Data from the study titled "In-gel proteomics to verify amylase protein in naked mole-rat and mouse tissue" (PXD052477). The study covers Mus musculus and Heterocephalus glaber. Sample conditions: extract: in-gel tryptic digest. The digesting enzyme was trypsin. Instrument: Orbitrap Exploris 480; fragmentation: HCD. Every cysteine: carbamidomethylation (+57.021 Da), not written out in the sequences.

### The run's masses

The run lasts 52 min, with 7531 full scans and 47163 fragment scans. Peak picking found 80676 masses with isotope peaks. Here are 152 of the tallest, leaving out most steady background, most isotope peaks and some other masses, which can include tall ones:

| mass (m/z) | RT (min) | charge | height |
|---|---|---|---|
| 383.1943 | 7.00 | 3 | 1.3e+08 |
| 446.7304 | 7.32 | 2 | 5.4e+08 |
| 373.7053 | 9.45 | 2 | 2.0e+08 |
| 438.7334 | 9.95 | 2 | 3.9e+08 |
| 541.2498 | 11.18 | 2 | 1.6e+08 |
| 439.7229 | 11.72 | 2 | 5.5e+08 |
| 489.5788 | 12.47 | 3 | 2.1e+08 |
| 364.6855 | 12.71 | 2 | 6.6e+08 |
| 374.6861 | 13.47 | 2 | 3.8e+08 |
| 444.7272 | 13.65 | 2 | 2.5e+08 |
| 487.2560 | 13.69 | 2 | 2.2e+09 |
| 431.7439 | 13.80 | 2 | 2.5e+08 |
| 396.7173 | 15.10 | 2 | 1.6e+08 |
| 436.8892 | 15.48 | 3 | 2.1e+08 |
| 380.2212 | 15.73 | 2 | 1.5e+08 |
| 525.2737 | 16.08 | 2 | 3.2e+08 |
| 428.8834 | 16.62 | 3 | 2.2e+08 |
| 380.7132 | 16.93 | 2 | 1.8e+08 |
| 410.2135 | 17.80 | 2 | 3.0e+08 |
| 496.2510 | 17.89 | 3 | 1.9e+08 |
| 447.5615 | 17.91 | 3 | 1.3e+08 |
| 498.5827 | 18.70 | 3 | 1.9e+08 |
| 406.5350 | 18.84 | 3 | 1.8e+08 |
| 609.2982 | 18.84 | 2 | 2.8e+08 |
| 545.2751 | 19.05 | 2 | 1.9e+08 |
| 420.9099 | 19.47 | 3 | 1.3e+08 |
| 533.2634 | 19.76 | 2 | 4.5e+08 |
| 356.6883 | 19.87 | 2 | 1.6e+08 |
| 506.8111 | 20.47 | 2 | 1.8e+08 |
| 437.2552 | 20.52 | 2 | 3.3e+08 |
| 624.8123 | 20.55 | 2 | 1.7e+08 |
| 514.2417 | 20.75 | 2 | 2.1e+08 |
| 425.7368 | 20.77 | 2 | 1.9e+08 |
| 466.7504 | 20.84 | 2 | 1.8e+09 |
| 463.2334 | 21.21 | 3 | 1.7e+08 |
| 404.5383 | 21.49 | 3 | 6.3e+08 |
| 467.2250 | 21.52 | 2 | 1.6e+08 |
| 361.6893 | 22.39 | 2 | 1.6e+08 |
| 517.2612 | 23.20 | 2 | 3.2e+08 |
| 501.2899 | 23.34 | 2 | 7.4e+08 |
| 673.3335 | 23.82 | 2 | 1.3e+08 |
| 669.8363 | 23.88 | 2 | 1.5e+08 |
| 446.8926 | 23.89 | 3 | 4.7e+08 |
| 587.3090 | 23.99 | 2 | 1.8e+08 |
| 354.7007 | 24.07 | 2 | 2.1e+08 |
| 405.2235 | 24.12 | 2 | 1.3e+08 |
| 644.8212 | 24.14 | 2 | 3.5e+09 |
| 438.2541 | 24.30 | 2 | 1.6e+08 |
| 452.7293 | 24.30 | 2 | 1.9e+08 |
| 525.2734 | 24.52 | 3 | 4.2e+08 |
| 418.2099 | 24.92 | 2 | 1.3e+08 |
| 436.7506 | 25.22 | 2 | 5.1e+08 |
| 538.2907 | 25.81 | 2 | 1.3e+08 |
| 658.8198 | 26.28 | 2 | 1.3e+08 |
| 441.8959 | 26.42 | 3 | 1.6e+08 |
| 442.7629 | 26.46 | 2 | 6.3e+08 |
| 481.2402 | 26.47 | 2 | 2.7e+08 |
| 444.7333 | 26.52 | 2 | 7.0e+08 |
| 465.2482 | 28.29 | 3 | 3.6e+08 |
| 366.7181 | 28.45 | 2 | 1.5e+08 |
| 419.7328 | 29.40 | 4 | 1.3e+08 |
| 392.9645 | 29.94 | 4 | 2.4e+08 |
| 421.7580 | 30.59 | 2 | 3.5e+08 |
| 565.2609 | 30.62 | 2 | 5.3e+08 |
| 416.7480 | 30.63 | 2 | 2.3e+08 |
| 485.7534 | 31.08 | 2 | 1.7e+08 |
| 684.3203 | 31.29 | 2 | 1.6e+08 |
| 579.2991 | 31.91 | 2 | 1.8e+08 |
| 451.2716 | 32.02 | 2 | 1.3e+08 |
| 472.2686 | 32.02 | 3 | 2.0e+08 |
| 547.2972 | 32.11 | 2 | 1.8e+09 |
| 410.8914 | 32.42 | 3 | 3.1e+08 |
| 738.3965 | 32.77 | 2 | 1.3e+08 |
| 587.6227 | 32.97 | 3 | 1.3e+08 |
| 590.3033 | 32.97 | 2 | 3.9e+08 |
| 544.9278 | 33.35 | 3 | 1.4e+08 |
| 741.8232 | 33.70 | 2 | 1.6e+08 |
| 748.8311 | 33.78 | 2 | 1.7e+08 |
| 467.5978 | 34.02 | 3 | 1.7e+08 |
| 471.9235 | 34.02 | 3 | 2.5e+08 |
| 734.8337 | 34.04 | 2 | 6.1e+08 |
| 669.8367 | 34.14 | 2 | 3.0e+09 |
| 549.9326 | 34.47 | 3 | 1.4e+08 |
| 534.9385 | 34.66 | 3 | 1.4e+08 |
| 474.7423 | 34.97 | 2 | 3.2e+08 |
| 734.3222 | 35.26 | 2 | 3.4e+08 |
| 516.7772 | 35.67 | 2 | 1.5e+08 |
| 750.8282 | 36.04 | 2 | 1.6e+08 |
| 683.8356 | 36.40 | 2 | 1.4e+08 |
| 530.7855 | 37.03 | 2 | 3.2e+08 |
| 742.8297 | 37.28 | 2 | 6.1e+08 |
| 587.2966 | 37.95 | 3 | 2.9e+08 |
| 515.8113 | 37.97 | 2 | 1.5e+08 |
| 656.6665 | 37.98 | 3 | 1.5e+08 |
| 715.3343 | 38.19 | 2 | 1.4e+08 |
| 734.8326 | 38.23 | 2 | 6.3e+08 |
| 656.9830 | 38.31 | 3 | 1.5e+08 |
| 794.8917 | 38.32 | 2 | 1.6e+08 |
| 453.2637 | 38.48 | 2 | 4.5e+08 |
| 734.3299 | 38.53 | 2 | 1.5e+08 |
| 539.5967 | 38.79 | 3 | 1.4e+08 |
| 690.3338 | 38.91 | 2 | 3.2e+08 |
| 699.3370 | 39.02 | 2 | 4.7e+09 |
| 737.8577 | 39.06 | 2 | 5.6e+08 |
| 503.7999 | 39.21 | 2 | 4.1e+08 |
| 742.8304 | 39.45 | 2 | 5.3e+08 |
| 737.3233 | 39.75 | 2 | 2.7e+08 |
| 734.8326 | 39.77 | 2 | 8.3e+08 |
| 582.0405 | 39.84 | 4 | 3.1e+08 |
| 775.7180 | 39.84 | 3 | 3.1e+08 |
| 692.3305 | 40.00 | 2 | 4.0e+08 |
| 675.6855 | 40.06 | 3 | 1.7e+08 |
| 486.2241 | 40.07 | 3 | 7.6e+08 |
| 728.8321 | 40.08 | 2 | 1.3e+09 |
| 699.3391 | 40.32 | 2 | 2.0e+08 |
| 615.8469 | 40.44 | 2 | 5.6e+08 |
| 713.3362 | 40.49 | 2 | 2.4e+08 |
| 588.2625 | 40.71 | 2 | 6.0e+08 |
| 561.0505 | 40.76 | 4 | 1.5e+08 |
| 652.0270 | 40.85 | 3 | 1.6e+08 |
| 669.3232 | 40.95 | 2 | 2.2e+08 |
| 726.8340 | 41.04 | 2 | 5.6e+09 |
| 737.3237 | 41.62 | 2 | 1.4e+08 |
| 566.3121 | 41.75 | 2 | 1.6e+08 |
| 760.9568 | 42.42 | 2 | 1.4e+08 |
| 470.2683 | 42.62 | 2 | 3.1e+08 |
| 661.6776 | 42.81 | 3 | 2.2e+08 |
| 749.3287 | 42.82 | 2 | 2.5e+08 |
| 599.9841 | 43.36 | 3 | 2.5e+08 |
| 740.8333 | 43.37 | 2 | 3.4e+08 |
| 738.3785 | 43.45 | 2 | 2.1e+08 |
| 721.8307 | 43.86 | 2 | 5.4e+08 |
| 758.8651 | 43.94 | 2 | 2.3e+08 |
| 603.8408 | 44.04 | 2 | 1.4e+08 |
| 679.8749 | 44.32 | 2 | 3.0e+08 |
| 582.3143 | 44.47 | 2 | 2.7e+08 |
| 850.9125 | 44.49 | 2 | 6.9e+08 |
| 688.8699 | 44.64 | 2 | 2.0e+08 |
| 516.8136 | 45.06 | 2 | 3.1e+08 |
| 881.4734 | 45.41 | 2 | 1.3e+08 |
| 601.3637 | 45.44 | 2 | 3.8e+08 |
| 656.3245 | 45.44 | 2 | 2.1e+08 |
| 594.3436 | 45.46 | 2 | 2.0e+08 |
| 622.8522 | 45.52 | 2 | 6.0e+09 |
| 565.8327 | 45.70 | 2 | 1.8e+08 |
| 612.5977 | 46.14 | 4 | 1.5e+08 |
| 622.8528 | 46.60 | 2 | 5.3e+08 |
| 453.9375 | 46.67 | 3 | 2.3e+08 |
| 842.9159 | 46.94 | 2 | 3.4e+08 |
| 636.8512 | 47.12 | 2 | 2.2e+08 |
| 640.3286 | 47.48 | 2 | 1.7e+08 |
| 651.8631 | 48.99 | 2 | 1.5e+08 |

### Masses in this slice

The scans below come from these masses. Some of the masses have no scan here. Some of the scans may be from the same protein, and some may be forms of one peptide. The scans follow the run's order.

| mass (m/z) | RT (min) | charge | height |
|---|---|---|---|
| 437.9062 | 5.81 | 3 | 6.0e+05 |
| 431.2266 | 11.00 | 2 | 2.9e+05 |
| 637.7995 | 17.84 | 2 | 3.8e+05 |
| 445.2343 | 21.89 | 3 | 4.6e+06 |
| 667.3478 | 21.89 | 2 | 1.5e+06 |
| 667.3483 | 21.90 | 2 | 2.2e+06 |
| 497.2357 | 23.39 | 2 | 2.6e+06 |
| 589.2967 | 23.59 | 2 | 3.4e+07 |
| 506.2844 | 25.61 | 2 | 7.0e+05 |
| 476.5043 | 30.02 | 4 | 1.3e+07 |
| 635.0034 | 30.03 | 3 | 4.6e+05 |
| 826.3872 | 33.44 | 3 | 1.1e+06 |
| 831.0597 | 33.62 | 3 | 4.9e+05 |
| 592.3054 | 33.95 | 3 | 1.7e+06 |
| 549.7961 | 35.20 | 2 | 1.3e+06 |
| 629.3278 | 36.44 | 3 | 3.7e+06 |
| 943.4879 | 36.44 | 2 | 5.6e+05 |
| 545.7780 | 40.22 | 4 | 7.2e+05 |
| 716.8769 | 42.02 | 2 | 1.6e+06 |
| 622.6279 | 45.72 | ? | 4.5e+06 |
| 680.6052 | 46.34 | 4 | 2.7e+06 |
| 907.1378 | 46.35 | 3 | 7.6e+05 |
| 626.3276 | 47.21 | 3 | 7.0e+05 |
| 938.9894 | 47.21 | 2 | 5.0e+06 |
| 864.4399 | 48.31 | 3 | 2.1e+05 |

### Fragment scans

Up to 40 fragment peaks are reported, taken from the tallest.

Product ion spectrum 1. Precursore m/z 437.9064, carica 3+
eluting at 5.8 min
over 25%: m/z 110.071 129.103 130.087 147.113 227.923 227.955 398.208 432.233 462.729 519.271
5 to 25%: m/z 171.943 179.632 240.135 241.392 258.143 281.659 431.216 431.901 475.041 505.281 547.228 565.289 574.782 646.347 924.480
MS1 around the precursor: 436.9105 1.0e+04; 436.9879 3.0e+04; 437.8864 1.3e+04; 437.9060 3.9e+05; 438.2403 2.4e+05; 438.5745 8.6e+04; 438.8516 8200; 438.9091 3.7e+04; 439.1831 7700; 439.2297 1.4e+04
Peptide call: HKKGQSEEIQK (good)
Protein: Large ribosomal subunit protein eL24 (Rpl24, Q8BP67, Mus musculus)
Ion assignments:
mz,ion
110.071,imm. H
129.103,y(1)-H2O
130.087,y(1)-NH3
147.113,y(1)
258.143,y(2)-NH3
281.659,b(5)-NH3^2+
398.208,b(7)^2+
431.216,y(7)^2+
431.901,precursor-H2O^3+
432.233,precursor-NH3^3+
462.729,b(8)^2+
519.271,b(9)^2+
574.782,b(10)-NH3^2+
646.347,y(5)

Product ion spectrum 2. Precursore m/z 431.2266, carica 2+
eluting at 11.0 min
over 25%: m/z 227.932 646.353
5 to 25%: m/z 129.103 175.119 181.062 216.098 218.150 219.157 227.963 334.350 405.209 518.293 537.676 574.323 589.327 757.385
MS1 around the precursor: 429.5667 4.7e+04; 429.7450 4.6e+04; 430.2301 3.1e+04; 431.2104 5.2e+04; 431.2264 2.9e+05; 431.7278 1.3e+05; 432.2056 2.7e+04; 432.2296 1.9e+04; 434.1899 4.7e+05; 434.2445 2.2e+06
Peptide call: SQGAITER (firm)
Protein: Receptor expression-enhancing protein 3 (Reep3, Q99KK1, Mus musculus)
Ion assignments:
mz,ion
175.119,y(1)
216.098,b(2)
405.209,y(3)
518.293,y(4)
589.327,y(5)
646.353,y(6)
757.385,y(7)-NH3

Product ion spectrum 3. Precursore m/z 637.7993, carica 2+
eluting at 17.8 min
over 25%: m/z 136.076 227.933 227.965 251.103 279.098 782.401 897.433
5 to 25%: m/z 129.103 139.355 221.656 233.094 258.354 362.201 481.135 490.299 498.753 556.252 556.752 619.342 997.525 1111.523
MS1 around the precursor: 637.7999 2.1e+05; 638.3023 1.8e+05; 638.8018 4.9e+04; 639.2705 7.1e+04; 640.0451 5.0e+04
Peptide call: YDVDYEKNTK (firm)
Protein: Protein disulfide-isomerase (GW7_18775, G5BM53, Heterocephalus glaber)
Ion assignments:
mz,ion
129.103,y(1)-H2O
136.076,imm. Y
251.103,a(2)
279.098,b(2)
362.201,y(3)
490.299,y(4)
498.753,y(8)^2+
619.342,y(5)
782.401,y(6)
897.433,y(7)
1111.523,y(9)

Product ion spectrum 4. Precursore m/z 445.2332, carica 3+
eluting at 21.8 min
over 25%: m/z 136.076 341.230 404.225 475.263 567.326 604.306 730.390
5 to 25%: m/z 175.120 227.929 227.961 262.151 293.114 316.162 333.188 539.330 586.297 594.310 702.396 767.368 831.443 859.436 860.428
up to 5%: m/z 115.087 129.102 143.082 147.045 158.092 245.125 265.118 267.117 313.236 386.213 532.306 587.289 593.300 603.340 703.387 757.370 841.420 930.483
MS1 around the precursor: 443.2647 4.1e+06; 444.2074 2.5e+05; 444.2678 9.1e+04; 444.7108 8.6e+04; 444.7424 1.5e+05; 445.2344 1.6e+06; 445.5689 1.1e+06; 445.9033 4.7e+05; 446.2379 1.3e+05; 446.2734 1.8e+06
Peptide call: RLAPEYEAAASR (firm)
Protein: Protein disulfide-isomerase (GW7_18775, G5BM53, Heterocephalus glaber)
Ion assignments:
mz,ion
115.087,int(AA-CO)
136.076,imm. Y
143.082,int(AA)
158.092,y(1)-NH3
175.120,y(1)
245.125,y(2)-NH3
262.151,y(2)
265.118,int(EY-CO)
293.114,int(EY)
313.236,a(3)
316.162,y(3)-NH3
333.188,y(3)
341.230,b(3)
386.213,y(4)-H2O
404.225,y(4)
475.263,y(5)
539.330,a(5)
567.326,b(5)
586.297,y(6)-H2O
604.306,y(6)
702.396,a(6)
730.390,b(6)
767.368,y(7)
831.443,a(7)
841.420,b(7)-H2O
859.436,b(7)

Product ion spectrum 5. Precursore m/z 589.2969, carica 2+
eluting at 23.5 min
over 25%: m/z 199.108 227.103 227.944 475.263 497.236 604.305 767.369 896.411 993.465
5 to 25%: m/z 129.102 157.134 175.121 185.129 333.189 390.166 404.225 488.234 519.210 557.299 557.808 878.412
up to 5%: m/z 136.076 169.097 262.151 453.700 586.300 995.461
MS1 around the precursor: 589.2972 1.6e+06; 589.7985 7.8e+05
Compared with scan 4, this peptide measures about 156.10 Da lighter. Shared peaks include scan 4's y(1), y(2), y(3), y(4), y(5), y(6) and y(7). Moved by the same mass: that scan's b(3) to 185.129 (b(2) here).
Peptide call: LAPEYEAAASR (firm)
Protein: Protein disulfide-isomerase (GW7_18775, G5BM53, Heterocephalus glaber)
Ion assignments:
mz,ion
136.076,imm. Y
157.134,a(2)
169.097,int(AP)
175.121,y(1)
185.129,b(2)
199.108,int(PE-CO)
227.103,int(PE)
262.151,y(2)
333.189,y(3)
390.166,int(PEY)
404.225,y(4)
475.263,y(5)
488.234,y(9)-H2O^2+
497.236,y(9)^2+
519.210,int(PEYE)
586.300,y(6)-H2O
604.305,y(6)
767.369,y(7)
896.411,y(8)
993.465,y(9)

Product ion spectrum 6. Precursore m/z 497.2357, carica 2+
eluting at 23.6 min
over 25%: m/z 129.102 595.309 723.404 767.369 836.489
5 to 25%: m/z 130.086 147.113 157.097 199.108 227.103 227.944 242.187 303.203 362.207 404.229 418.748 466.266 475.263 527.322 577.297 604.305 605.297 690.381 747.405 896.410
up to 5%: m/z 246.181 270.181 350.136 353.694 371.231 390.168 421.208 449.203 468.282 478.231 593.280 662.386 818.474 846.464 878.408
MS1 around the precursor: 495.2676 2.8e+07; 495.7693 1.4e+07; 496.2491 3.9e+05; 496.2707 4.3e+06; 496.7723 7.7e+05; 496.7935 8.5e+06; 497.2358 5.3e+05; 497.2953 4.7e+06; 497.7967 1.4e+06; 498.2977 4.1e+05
Against scan 5, this peptide measures about 184.12 Da lighter. Recurring here: scan 5's y(4), y(5), y(6), y(7) and y(8).
Peptide call: PEYEAAASR (firm)
Protein: Protein disulfide-isomerase (GW7_18775, G5BM53, Heterocephalus glaber)
Ion assignments:
mz,ion
199.108,a(2)
227.103,b(2)
390.168,b(3)
404.229,y(4)
475.263,y(5)
604.305,y(6)
767.369,y(7)
878.408,y(8)-H2O
896.410,y(8)

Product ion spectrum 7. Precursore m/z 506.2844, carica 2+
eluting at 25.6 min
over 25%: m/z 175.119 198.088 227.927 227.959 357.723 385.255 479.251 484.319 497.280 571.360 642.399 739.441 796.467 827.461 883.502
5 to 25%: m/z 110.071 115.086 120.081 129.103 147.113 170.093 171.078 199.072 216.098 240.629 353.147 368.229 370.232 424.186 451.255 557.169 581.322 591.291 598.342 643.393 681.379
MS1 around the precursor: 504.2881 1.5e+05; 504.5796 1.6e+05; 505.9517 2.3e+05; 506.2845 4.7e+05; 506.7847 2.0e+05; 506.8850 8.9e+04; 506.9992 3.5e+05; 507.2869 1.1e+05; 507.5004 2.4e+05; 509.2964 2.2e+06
Peptide call: QSGPASVPLR (firm)
Protein: Protein disulfide-isomerase (GW7_18775, G5BM53, Heterocephalus glaber)
Ion assignments:
mz,ion
175.119,y(1)
198.088,b(2)-H2O
199.072,b(2)-NH3
216.098,b(2)
353.147,b(4)-NH3
368.229,y(3)-NH3
370.232,y(7)^2+
385.255,y(3)
424.186,b(5)-NH3
484.319,y(4)
497.280,precursor-H2O^2+
571.360,y(5)
642.399,y(6)
739.441,y(7)
796.467,y(8)
883.502,y(9)

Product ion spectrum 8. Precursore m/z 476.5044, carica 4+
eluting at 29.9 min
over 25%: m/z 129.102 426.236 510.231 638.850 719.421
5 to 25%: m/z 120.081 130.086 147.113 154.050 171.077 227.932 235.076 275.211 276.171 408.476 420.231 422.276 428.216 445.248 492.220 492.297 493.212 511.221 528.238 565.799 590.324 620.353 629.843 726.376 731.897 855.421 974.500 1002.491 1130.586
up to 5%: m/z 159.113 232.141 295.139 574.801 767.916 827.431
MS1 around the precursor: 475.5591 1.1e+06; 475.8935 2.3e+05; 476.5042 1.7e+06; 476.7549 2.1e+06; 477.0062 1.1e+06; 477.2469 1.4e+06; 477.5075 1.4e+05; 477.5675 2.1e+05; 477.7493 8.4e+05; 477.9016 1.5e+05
Peptide call: QSGPASVPLRTEEEFKK (good)
Protein: Protein disulfide-isomerase (GW7_18775, G5BM53, Heterocephalus glaber)
Ion assignments:
mz,ion
120.081,imm. F
129.102,y(1)-H2O
130.086,y(1)-NH3
147.113,y(1)
275.211,y(2)
276.171,int(FK)
408.476,y(14)^4+
422.276,y(3)
426.236,y(10)^3+
510.231,b(6)-H2O
528.238,b(6)
590.324,y(9)^2+
629.843,y(10)-H2O^2+
638.850,y(10)^2+
726.376,int(PLRTEE)
731.897,y(12)^2+

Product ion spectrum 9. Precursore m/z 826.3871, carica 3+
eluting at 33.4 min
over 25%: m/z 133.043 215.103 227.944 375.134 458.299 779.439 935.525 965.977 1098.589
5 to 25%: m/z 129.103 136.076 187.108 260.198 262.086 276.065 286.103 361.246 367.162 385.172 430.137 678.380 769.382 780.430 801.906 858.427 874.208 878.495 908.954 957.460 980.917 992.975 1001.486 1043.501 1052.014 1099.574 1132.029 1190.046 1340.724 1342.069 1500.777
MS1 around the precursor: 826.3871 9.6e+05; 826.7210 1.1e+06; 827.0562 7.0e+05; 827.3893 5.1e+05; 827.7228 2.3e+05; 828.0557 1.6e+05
Peptide call: VDCTANTNTCNKYGVTGYPTLK (firm)
Protein: Protein disulfide-isomerase (GW7_18775, G5BM53, Heterocephalus glaber)
Ion assignments:
mz,ion
129.103,y(1)-H2O
133.043,imm. C(cam)
136.076,imm. Y
187.108,a(2)
215.103,b(2)
260.198,y(2)
262.086,int(CT)
276.065,int(DC)
361.246,y(3)
375.134,b(3)
458.299,y(4)
678.380,y(6)
779.439,y(7)
858.427,y(15)^2+
878.495,y(8)
908.954,y(16)^2+
935.525,y(9)
957.460,y(17)-NH3^2+
965.977,y(17)^2+
992.975,y(18)-NH3^2+
1001.486,y(18)^2+
1043.501,y(19)-NH3^2+
1052.014,y(19)^2+
1098.589,y(10)
1132.029,y(20)^2+
1340.724,y(12)
1500.777,y(13)

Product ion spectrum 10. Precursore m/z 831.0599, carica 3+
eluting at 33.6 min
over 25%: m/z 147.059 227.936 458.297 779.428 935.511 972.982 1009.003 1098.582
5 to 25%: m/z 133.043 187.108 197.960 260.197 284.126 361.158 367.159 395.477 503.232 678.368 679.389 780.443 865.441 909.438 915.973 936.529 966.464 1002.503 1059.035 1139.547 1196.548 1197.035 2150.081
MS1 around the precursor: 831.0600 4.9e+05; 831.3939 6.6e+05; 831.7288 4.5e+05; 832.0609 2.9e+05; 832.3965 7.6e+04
Peptide call: VDCTANTNTCNK[Methyl]YGVTGYPTLK (speculative)
Protein: Protein disulfide-isomerase (GW7_18775, G5BM53, Heterocephalus glaber), if the peptide is right
Ion assignments:
mz,ion
133.043,imm. C(cam)
187.108,a(2)
260.197,y(2)
458.297,y(4)
779.428,y(7)
865.441,y(15)^2+
915.973,y(16)^2+
935.511,y(9)
972.982,y(17)^2+
1059.035,y(19)^2+
1098.582,y(10)
1196.548,y(21)^2+

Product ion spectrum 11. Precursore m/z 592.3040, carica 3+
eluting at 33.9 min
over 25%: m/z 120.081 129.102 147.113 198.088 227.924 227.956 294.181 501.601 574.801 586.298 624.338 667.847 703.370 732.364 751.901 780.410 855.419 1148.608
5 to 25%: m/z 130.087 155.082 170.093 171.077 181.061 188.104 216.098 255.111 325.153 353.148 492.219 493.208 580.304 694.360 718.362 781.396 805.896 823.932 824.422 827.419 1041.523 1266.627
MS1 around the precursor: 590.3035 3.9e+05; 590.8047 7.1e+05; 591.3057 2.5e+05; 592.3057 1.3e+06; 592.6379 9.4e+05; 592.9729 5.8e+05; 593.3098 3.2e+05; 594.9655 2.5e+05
Against scan 8, the neutral mass is about 128.10 Da lighter. Recurring here: scan 8's y(1). Shifted by that mass, divided by the ion's charge: that scan's y(3) to 294.181 (y(2) here), y(10)^2+ to 574.801 (y(9)^2+ here), y(12)^2+ to 667.847 (y(11)^2+ here).
Peptide call: QSGPASVPLRTEEEFK (firm)
Protein: Protein disulfide-isomerase (GW7_18775, G5BM53, Heterocephalus glaber)
Ion assignments:
mz,ion
120.081,imm. F
129.102,y(1)-H2O
130.087,y(1)-NH3
147.113,y(1)
155.082,int(GP)
188.104,a(2)
198.088,b(2)-H2O
216.098,b(2)
255.111,b(3)-H2O
294.181,y(2)
353.148,b(4)-NH3
501.601,y(13)^3+
574.801,y(9)^2+
586.298,precursor-H2O^3+
624.338,y(10)^2+
667.847,y(11)^2+
694.360,y(12)-H2O^2+
703.370,y(12)^2+
732.364,b(14)-H2O^2+
751.901,y(13)^2+
780.410,y(14)^2+
805.896,b(15)-H2O^2+
823.932,y(15)^2+
1148.608,y(9)

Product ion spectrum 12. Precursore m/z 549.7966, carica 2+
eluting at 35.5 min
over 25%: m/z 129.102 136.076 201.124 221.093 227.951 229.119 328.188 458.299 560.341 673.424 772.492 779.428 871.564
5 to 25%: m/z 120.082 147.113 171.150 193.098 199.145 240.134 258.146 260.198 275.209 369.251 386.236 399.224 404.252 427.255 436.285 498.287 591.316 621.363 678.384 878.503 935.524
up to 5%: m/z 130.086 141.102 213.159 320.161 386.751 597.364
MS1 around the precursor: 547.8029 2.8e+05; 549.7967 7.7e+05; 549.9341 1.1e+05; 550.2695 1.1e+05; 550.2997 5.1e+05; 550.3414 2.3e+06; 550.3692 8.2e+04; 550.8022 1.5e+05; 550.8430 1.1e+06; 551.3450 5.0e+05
Compared with scan 9, this peptide measures about 1378.56 Da lighter. The peaks in common include that scan's y(2), y(4), y(6), y(7), y(8) and y(9).
Peptide call: YGVTGYPTLK (firm)
Protein: Protein disulfide-isomerase (GW7_18775, G5BM53, Heterocephalus glaber)
Ion assignments:
mz,ion
129.102,y(1)-H2O
130.086,y(1)-NH3
136.076,imm. Y
147.113,y(1)
193.098,a(2)
221.093,b(2)
240.134,int(GVT-H2O)
258.146,int(GVT)
260.198,y(2)
320.161,b(3)
458.299,y(4)
621.363,y(5)
678.384,y(6)
779.428,y(7)
878.503,y(8)
935.524,y(9)
Looks chimeric with: DIVVLGVEKK (2+), giving b(2) 229.119, y(2) 275.209, b(3) 328.188, y(3) 404.252, b(4) 427.255, y(5) 560.341, b(6) 597.364, y(6) 673.424, y(7) 772.492, y(8) 871.564

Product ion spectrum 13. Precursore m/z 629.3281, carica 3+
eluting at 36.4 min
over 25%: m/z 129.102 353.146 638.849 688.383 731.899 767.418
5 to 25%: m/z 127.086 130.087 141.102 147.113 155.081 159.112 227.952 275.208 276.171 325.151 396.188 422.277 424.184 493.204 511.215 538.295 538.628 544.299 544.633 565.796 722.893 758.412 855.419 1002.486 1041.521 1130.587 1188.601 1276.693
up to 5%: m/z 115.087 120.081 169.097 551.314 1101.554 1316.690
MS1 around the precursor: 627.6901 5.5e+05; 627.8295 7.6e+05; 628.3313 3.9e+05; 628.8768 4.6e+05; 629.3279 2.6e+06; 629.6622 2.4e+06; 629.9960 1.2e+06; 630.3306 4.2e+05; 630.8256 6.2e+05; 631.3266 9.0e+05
Against scan 8, this peptide measures about 17.03 Da lighter. Shared peaks include that scan's y(1), y(2), y(3), y(10)^2+ and y(12)^2+. Moved by the same mass: that scan's b(6) to 511.215.
Peptide call: [Gln->pyro-Glu]-QSGPASVPLRTEEEFKK (firm)
Protein: Protein disulfide-isomerase (GW7_18775, G5BM53, Heterocephalus glaber)
Ion assignments:
mz,ion
120.081,imm. F
127.086,int(GP-CO)
129.102,y(1)-H2O
130.087,y(1)-NH3
141.102,int(PA-CO)
147.113,y(1)
155.081,int(GP)
169.097,int(PA)
275.208,y(2)
276.171,int(FK)
325.151,a(4)
353.146,b(4)
396.188,a(5)
422.277,y(3)
424.184,b(5)
493.204,b(6)-H2O
511.215,b(6)
544.299,y(14)^3+
544.633,y(14)^3+ 13C
551.314,y(4)
638.849,y(10)^2+
688.383,y(11)^2+
722.893,y(12)-H2O^2+
731.899,y(12)^2+
758.412,y(13)-H2O^2+
767.418,y(13)^2+
1188.601,b(12)-H2O
1276.693,y(10)

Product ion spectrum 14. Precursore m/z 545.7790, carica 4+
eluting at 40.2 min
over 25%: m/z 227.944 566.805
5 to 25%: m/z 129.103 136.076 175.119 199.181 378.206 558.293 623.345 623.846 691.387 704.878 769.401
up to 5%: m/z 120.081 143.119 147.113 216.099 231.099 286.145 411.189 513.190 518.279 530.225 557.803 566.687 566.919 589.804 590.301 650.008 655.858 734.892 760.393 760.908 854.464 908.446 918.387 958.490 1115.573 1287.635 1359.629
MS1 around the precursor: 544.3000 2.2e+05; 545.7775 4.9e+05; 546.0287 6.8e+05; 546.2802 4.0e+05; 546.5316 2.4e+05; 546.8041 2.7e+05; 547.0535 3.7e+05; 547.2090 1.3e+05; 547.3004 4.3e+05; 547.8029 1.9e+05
Peptide call: TNQEGLEYIPLRQYYHR (firm)
Protein: Delta(24)-sterol reductase (DHCR24, A0A0P6J636, Heterocephalus glaber)
Ion assignments:
mz,ion
136.076,imm. Y
175.119,y(1)
216.099,b(2)
378.206,y(8)^3+
513.190,b(5)-NH3
518.279,y(7)^2+
530.225,b(5)
558.293,y(8)-NH3^2+
566.805,y(8)^2+
623.345,y(9)^2+
623.846,y(9)^2+ 13C
704.878,y(10)^2+
760.393,y(11)-H2O^2+
769.401,y(11)^2+
854.464,y(13)^2+
918.387,b(8)-NH3
1115.573,y(8)-NH3

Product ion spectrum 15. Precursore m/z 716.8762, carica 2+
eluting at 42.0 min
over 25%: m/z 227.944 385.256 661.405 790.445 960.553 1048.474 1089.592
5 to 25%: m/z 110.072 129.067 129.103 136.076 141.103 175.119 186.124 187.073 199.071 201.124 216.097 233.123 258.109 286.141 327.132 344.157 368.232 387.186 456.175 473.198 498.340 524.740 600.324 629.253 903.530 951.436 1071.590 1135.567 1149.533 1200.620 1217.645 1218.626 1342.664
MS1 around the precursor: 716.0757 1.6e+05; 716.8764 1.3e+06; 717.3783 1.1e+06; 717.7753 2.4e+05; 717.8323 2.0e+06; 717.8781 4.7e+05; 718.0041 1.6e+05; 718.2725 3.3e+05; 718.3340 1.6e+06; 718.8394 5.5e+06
Peptide call: TNQEGLEYIPLR (firm)
Protein: Delta(24)-sterol reductase (DHCR24, A0A0P6J636, Heterocephalus glaber)
Ion assignments:
mz,ion
136.076,imm. Y
175.119,y(1)
187.073,int(EG)
199.071,b(2)-NH3
216.097,b(2)
258.109,int(QE)
327.132,b(3)-NH3
344.157,b(3)
368.232,y(3)-NH3
385.256,y(3)
456.175,b(4)-NH3
473.198,b(4)
498.340,y(4)
600.324,y(10)-H2O^2+
661.405,y(5)
790.445,y(6)
903.530,y(7)
960.553,y(8)
1071.590,y(9)-H2O
1089.592,y(9)
1200.620,y(10)-NH3
1217.645,y(10)

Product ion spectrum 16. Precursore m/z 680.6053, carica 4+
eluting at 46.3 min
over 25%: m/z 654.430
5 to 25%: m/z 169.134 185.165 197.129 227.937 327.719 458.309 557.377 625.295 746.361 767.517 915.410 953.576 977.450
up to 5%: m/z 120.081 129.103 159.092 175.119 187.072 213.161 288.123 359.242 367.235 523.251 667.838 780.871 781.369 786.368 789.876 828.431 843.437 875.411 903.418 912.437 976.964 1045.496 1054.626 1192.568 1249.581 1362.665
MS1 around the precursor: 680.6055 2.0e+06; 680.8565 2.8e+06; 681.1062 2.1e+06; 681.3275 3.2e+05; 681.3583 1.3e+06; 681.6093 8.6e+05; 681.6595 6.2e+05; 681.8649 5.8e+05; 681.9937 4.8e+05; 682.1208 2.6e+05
Peptide call: KTFSHELSDFGLESSTGEIPVVAIR (firm)
Protein: Protein disulfide-isomerase (GW7_18775, G5BM53, Heterocephalus glaber)
Ion assignments:
mz,ion
120.081,imm. F
169.134,int(PV-CO)
175.119,y(1)
187.072,int(GE)
197.129,int(PV)
327.719,y(6)^2+
359.242,y(3)
367.235,int(PVVA)
458.309,y(4)
523.251,b(9)^2+
557.377,y(5)
625.295,b(11)^2+
654.430,y(6)
746.361,b(13)^2+
767.517,y(7)
780.871,b(14)-H2O^2+
781.369,b(14)-NH3^2+
789.876,b(14)^2+
843.437,b(7)
875.411,b(16)-NH3^2+
903.418,b(17)-H2O^2+
953.576,y(9)
1045.496,b(9)
1054.626,y(10)
1192.568,b(10)
1249.581,b(11)
1362.665,b(12)

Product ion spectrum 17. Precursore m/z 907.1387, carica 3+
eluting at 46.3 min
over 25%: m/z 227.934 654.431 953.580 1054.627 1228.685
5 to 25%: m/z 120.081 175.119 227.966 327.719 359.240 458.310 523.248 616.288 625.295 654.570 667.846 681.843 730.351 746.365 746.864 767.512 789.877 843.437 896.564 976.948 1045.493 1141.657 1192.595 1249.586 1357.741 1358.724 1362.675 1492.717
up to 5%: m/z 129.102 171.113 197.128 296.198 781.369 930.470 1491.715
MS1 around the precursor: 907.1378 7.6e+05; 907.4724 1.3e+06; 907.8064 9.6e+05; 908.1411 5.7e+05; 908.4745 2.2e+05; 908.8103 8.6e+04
The same neutral mass as scan 16, in a different charge state and at about the same time. Shared peaks include that scan's y(1), y(3), y(4), y(6), y(6)^2+, y(7), y(9) and y(10).
Peptide call: KTFSHELSDFGLESSTGEIPVVAIR (firm)
Protein: Protein disulfide-isomerase (GW7_18775, G5BM53, Heterocephalus glaber)
Ion assignments:
mz,ion
120.081,imm. F
171.113,int(GL)
175.119,y(1)
197.128,int(PV)
296.198,int(PVV)
327.719,y(6)^2+
359.240,y(3)
458.310,y(4)
523.248,b(9)^2+
616.288,b(11)-H2O^2+
625.295,b(11)^2+
654.431,y(6)
681.843,b(12)^2+
730.351,b(6)
746.365,b(13)^2+
746.864,b(13)^2+ 13C
767.512,y(7)
781.369,b(14)-NH3^2+
789.877,b(14)^2+
843.437,b(7)
896.564,y(8)
930.470,b(8)
953.580,y(9)
976.948,b(18)^2+
1045.493,b(9)
1054.627,y(10)
1141.657,y(11)
1228.685,y(12)
1249.586,b(11)
1357.741,y(13)
1362.675,b(12)
1491.715,b(13)
1492.717,b(13) 13C

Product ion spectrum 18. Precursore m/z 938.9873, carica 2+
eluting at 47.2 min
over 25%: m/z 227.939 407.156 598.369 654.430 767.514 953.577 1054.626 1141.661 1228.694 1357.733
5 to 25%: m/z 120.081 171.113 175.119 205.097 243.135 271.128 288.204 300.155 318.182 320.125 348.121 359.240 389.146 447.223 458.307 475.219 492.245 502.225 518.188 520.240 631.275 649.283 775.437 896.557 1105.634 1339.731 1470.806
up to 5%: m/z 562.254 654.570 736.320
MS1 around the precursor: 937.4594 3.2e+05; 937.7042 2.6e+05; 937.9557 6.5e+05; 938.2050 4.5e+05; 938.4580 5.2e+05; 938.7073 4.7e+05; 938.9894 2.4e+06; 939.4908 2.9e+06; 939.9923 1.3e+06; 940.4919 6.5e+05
Compared with scan 16, the neutral mass is about 842.43 Da lighter. Recurring here: that scan's y(1), y(3), y(4), y(6), y(7), y(9) and y(10). Shifted by that mass: that scan's b(11) to 407.156 (b(4) here), b(12) to 520.240 (b(5) here).
Peptide call: SDFGLESSTGEIPVVAIR (firm)
Protein: Protein disulfide-isomerase (GW7_18775, G5BM53, Heterocephalus glaber)
Ion assignments:
mz,ion
120.081,imm. F
171.113,int(GL)
175.119,y(1)
205.097,int(FG)
243.135,int(LE)
288.204,y(2)
300.155,int(GLE)
318.182,int(FGL)
320.125,int(DFG)
359.240,y(3)
389.146,b(4)-H2O
407.156,b(4)
447.223,int(FGLE)
458.307,y(4)
492.245,a(5)
502.225,b(5)-H2O
520.240,b(5)
631.275,b(6)-H2O
649.283,b(6)
654.430,y(6)
736.320,b(7)
767.514,y(7)
896.557,y(8)
953.577,y(9)
1054.626,y(10)
1141.661,y(11)
1228.694,y(12)
1339.731,y(13)-H2O
1357.733,y(13)
1470.806,y(14)

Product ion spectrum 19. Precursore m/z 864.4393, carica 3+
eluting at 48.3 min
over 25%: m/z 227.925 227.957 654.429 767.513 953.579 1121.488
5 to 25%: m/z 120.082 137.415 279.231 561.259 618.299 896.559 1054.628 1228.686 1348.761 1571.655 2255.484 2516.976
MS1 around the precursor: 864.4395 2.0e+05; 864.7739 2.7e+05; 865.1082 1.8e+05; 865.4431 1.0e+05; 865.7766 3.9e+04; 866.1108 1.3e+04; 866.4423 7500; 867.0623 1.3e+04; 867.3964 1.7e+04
Relative to scan 16, this peptide measures about 128.10 Da lighter. Shared peaks include scan 16's y(6), y(7), y(9) and y(10). Moved by the same mass: scan 16's b(11) to 1121.488 (b(10) here).
Peptide call: TFSHELSDFGLESSTGEIPVVAIR (good)
Protein: Protein disulfide-isomerase (GW7_18775, G5BM53, Heterocephalus glaber)
Ion assignments:
mz,ion
120.082,imm. F
654.429,y(6)
767.513,y(7)
896.559,y(8)
953.579,y(9)
1054.628,y(10)
1121.488,b(10)
1228.686,y(12)

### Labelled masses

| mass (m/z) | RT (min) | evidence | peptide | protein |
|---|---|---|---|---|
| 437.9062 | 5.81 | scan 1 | HKKGQSEEIQK | Rpl24 |
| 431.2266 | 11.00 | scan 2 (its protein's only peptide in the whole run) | SQGAITER | Reep3 (rests on one peptide) |
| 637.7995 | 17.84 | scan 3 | YDVDYEKNTK | Protein disulfide-isomerase (G5BM53) |
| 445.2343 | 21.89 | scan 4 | RLAPEYEAAASR | Protein disulfide-isomerase (G5BM53) |
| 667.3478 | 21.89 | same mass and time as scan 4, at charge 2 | RLAPEYEAAASR | Protein disulfide-isomerase (G5BM53) |
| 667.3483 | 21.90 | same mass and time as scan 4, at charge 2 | RLAPEYEAAASR | Protein disulfide-isomerase (G5BM53) |
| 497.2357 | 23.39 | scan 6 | PEYEAAASR | Protein disulfide-isomerase (G5BM53) |
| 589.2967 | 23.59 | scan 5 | LAPEYEAAASR | Protein disulfide-isomerase (G5BM53) |
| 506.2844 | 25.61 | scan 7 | QSGPASVPLR | Protein disulfide-isomerase (G5BM53) |
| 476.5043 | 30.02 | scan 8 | QSGPASVPLRTEEEFKK | Protein disulfide-isomerase (G5BM53) |
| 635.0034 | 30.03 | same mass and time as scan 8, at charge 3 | QSGPASVPLRTEEEFKK | Protein disulfide-isomerase (G5BM53) |
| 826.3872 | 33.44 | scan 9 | VDCTANTNTCNKYGVTGYPTLK | Protein disulfide-isomerase (G5BM53) |
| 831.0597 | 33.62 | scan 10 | VDCTANTNTCNK[Methyl]YGVTGYPTLK (only a guess) | Protein disulfide-isomerase (G5BM53), if the peptide is right |
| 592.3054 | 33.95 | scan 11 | QSGPASVPLRTEEEFK | Protein disulfide-isomerase (G5BM53) |
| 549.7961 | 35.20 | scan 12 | YGVTGYPTLK | Protein disulfide-isomerase (G5BM53) |
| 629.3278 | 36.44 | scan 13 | [Gln->pyro-Glu]-QSGPASVPLRTEEEFKK | Protein disulfide-isomerase (G5BM53) |
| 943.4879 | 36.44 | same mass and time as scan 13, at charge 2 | [Gln->pyro-Glu]-QSGPASVPLRTEEEFKK | Protein disulfide-isomerase (G5BM53) |
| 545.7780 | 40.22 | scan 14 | TNQEGLEYIPLRQYYHR | DHCR24 |
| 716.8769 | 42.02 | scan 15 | TNQEGLEYIPLR | DHCR24 |
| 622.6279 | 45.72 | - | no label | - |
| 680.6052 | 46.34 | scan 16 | KTFSHELSDFGLESSTGEIPVVAIR | Protein disulfide-isomerase (G5BM53) |
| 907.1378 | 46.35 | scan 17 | KTFSHELSDFGLESSTGEIPVVAIR | Protein disulfide-isomerase (G5BM53) |
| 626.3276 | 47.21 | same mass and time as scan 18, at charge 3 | SDFGLESSTGEIPVVAIR | Protein disulfide-isomerase (G5BM53) |
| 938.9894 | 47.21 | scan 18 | SDFGLESSTGEIPVVAIR | Protein disulfide-isomerase (G5BM53) |
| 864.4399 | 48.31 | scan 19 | TFSHELSDFGLESSTGEIPVVAIR | Protein disulfide-isomerase (G5BM53) |

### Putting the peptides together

- Scans 3, 4, 5, 6, 7, 8, 9, 11, 12, 13, 16, 17, 18 and 19: 12 peptides of Protein disulfide-isomerase (GW7_18775, G5BM53, Heterocephalus glaber). These scans cover residues 62-73, 83-104, 131-147, 265-274 and 305-329 of its 505 residues. Scan 10 may belong here too.
- Scans 14 and 15: 2 peptides of Delta(24)-sterol reductase (DHCR24, A0A0P6J636, Heterocephalus glaber). These scans cover residues 314-330 of its 516 residues.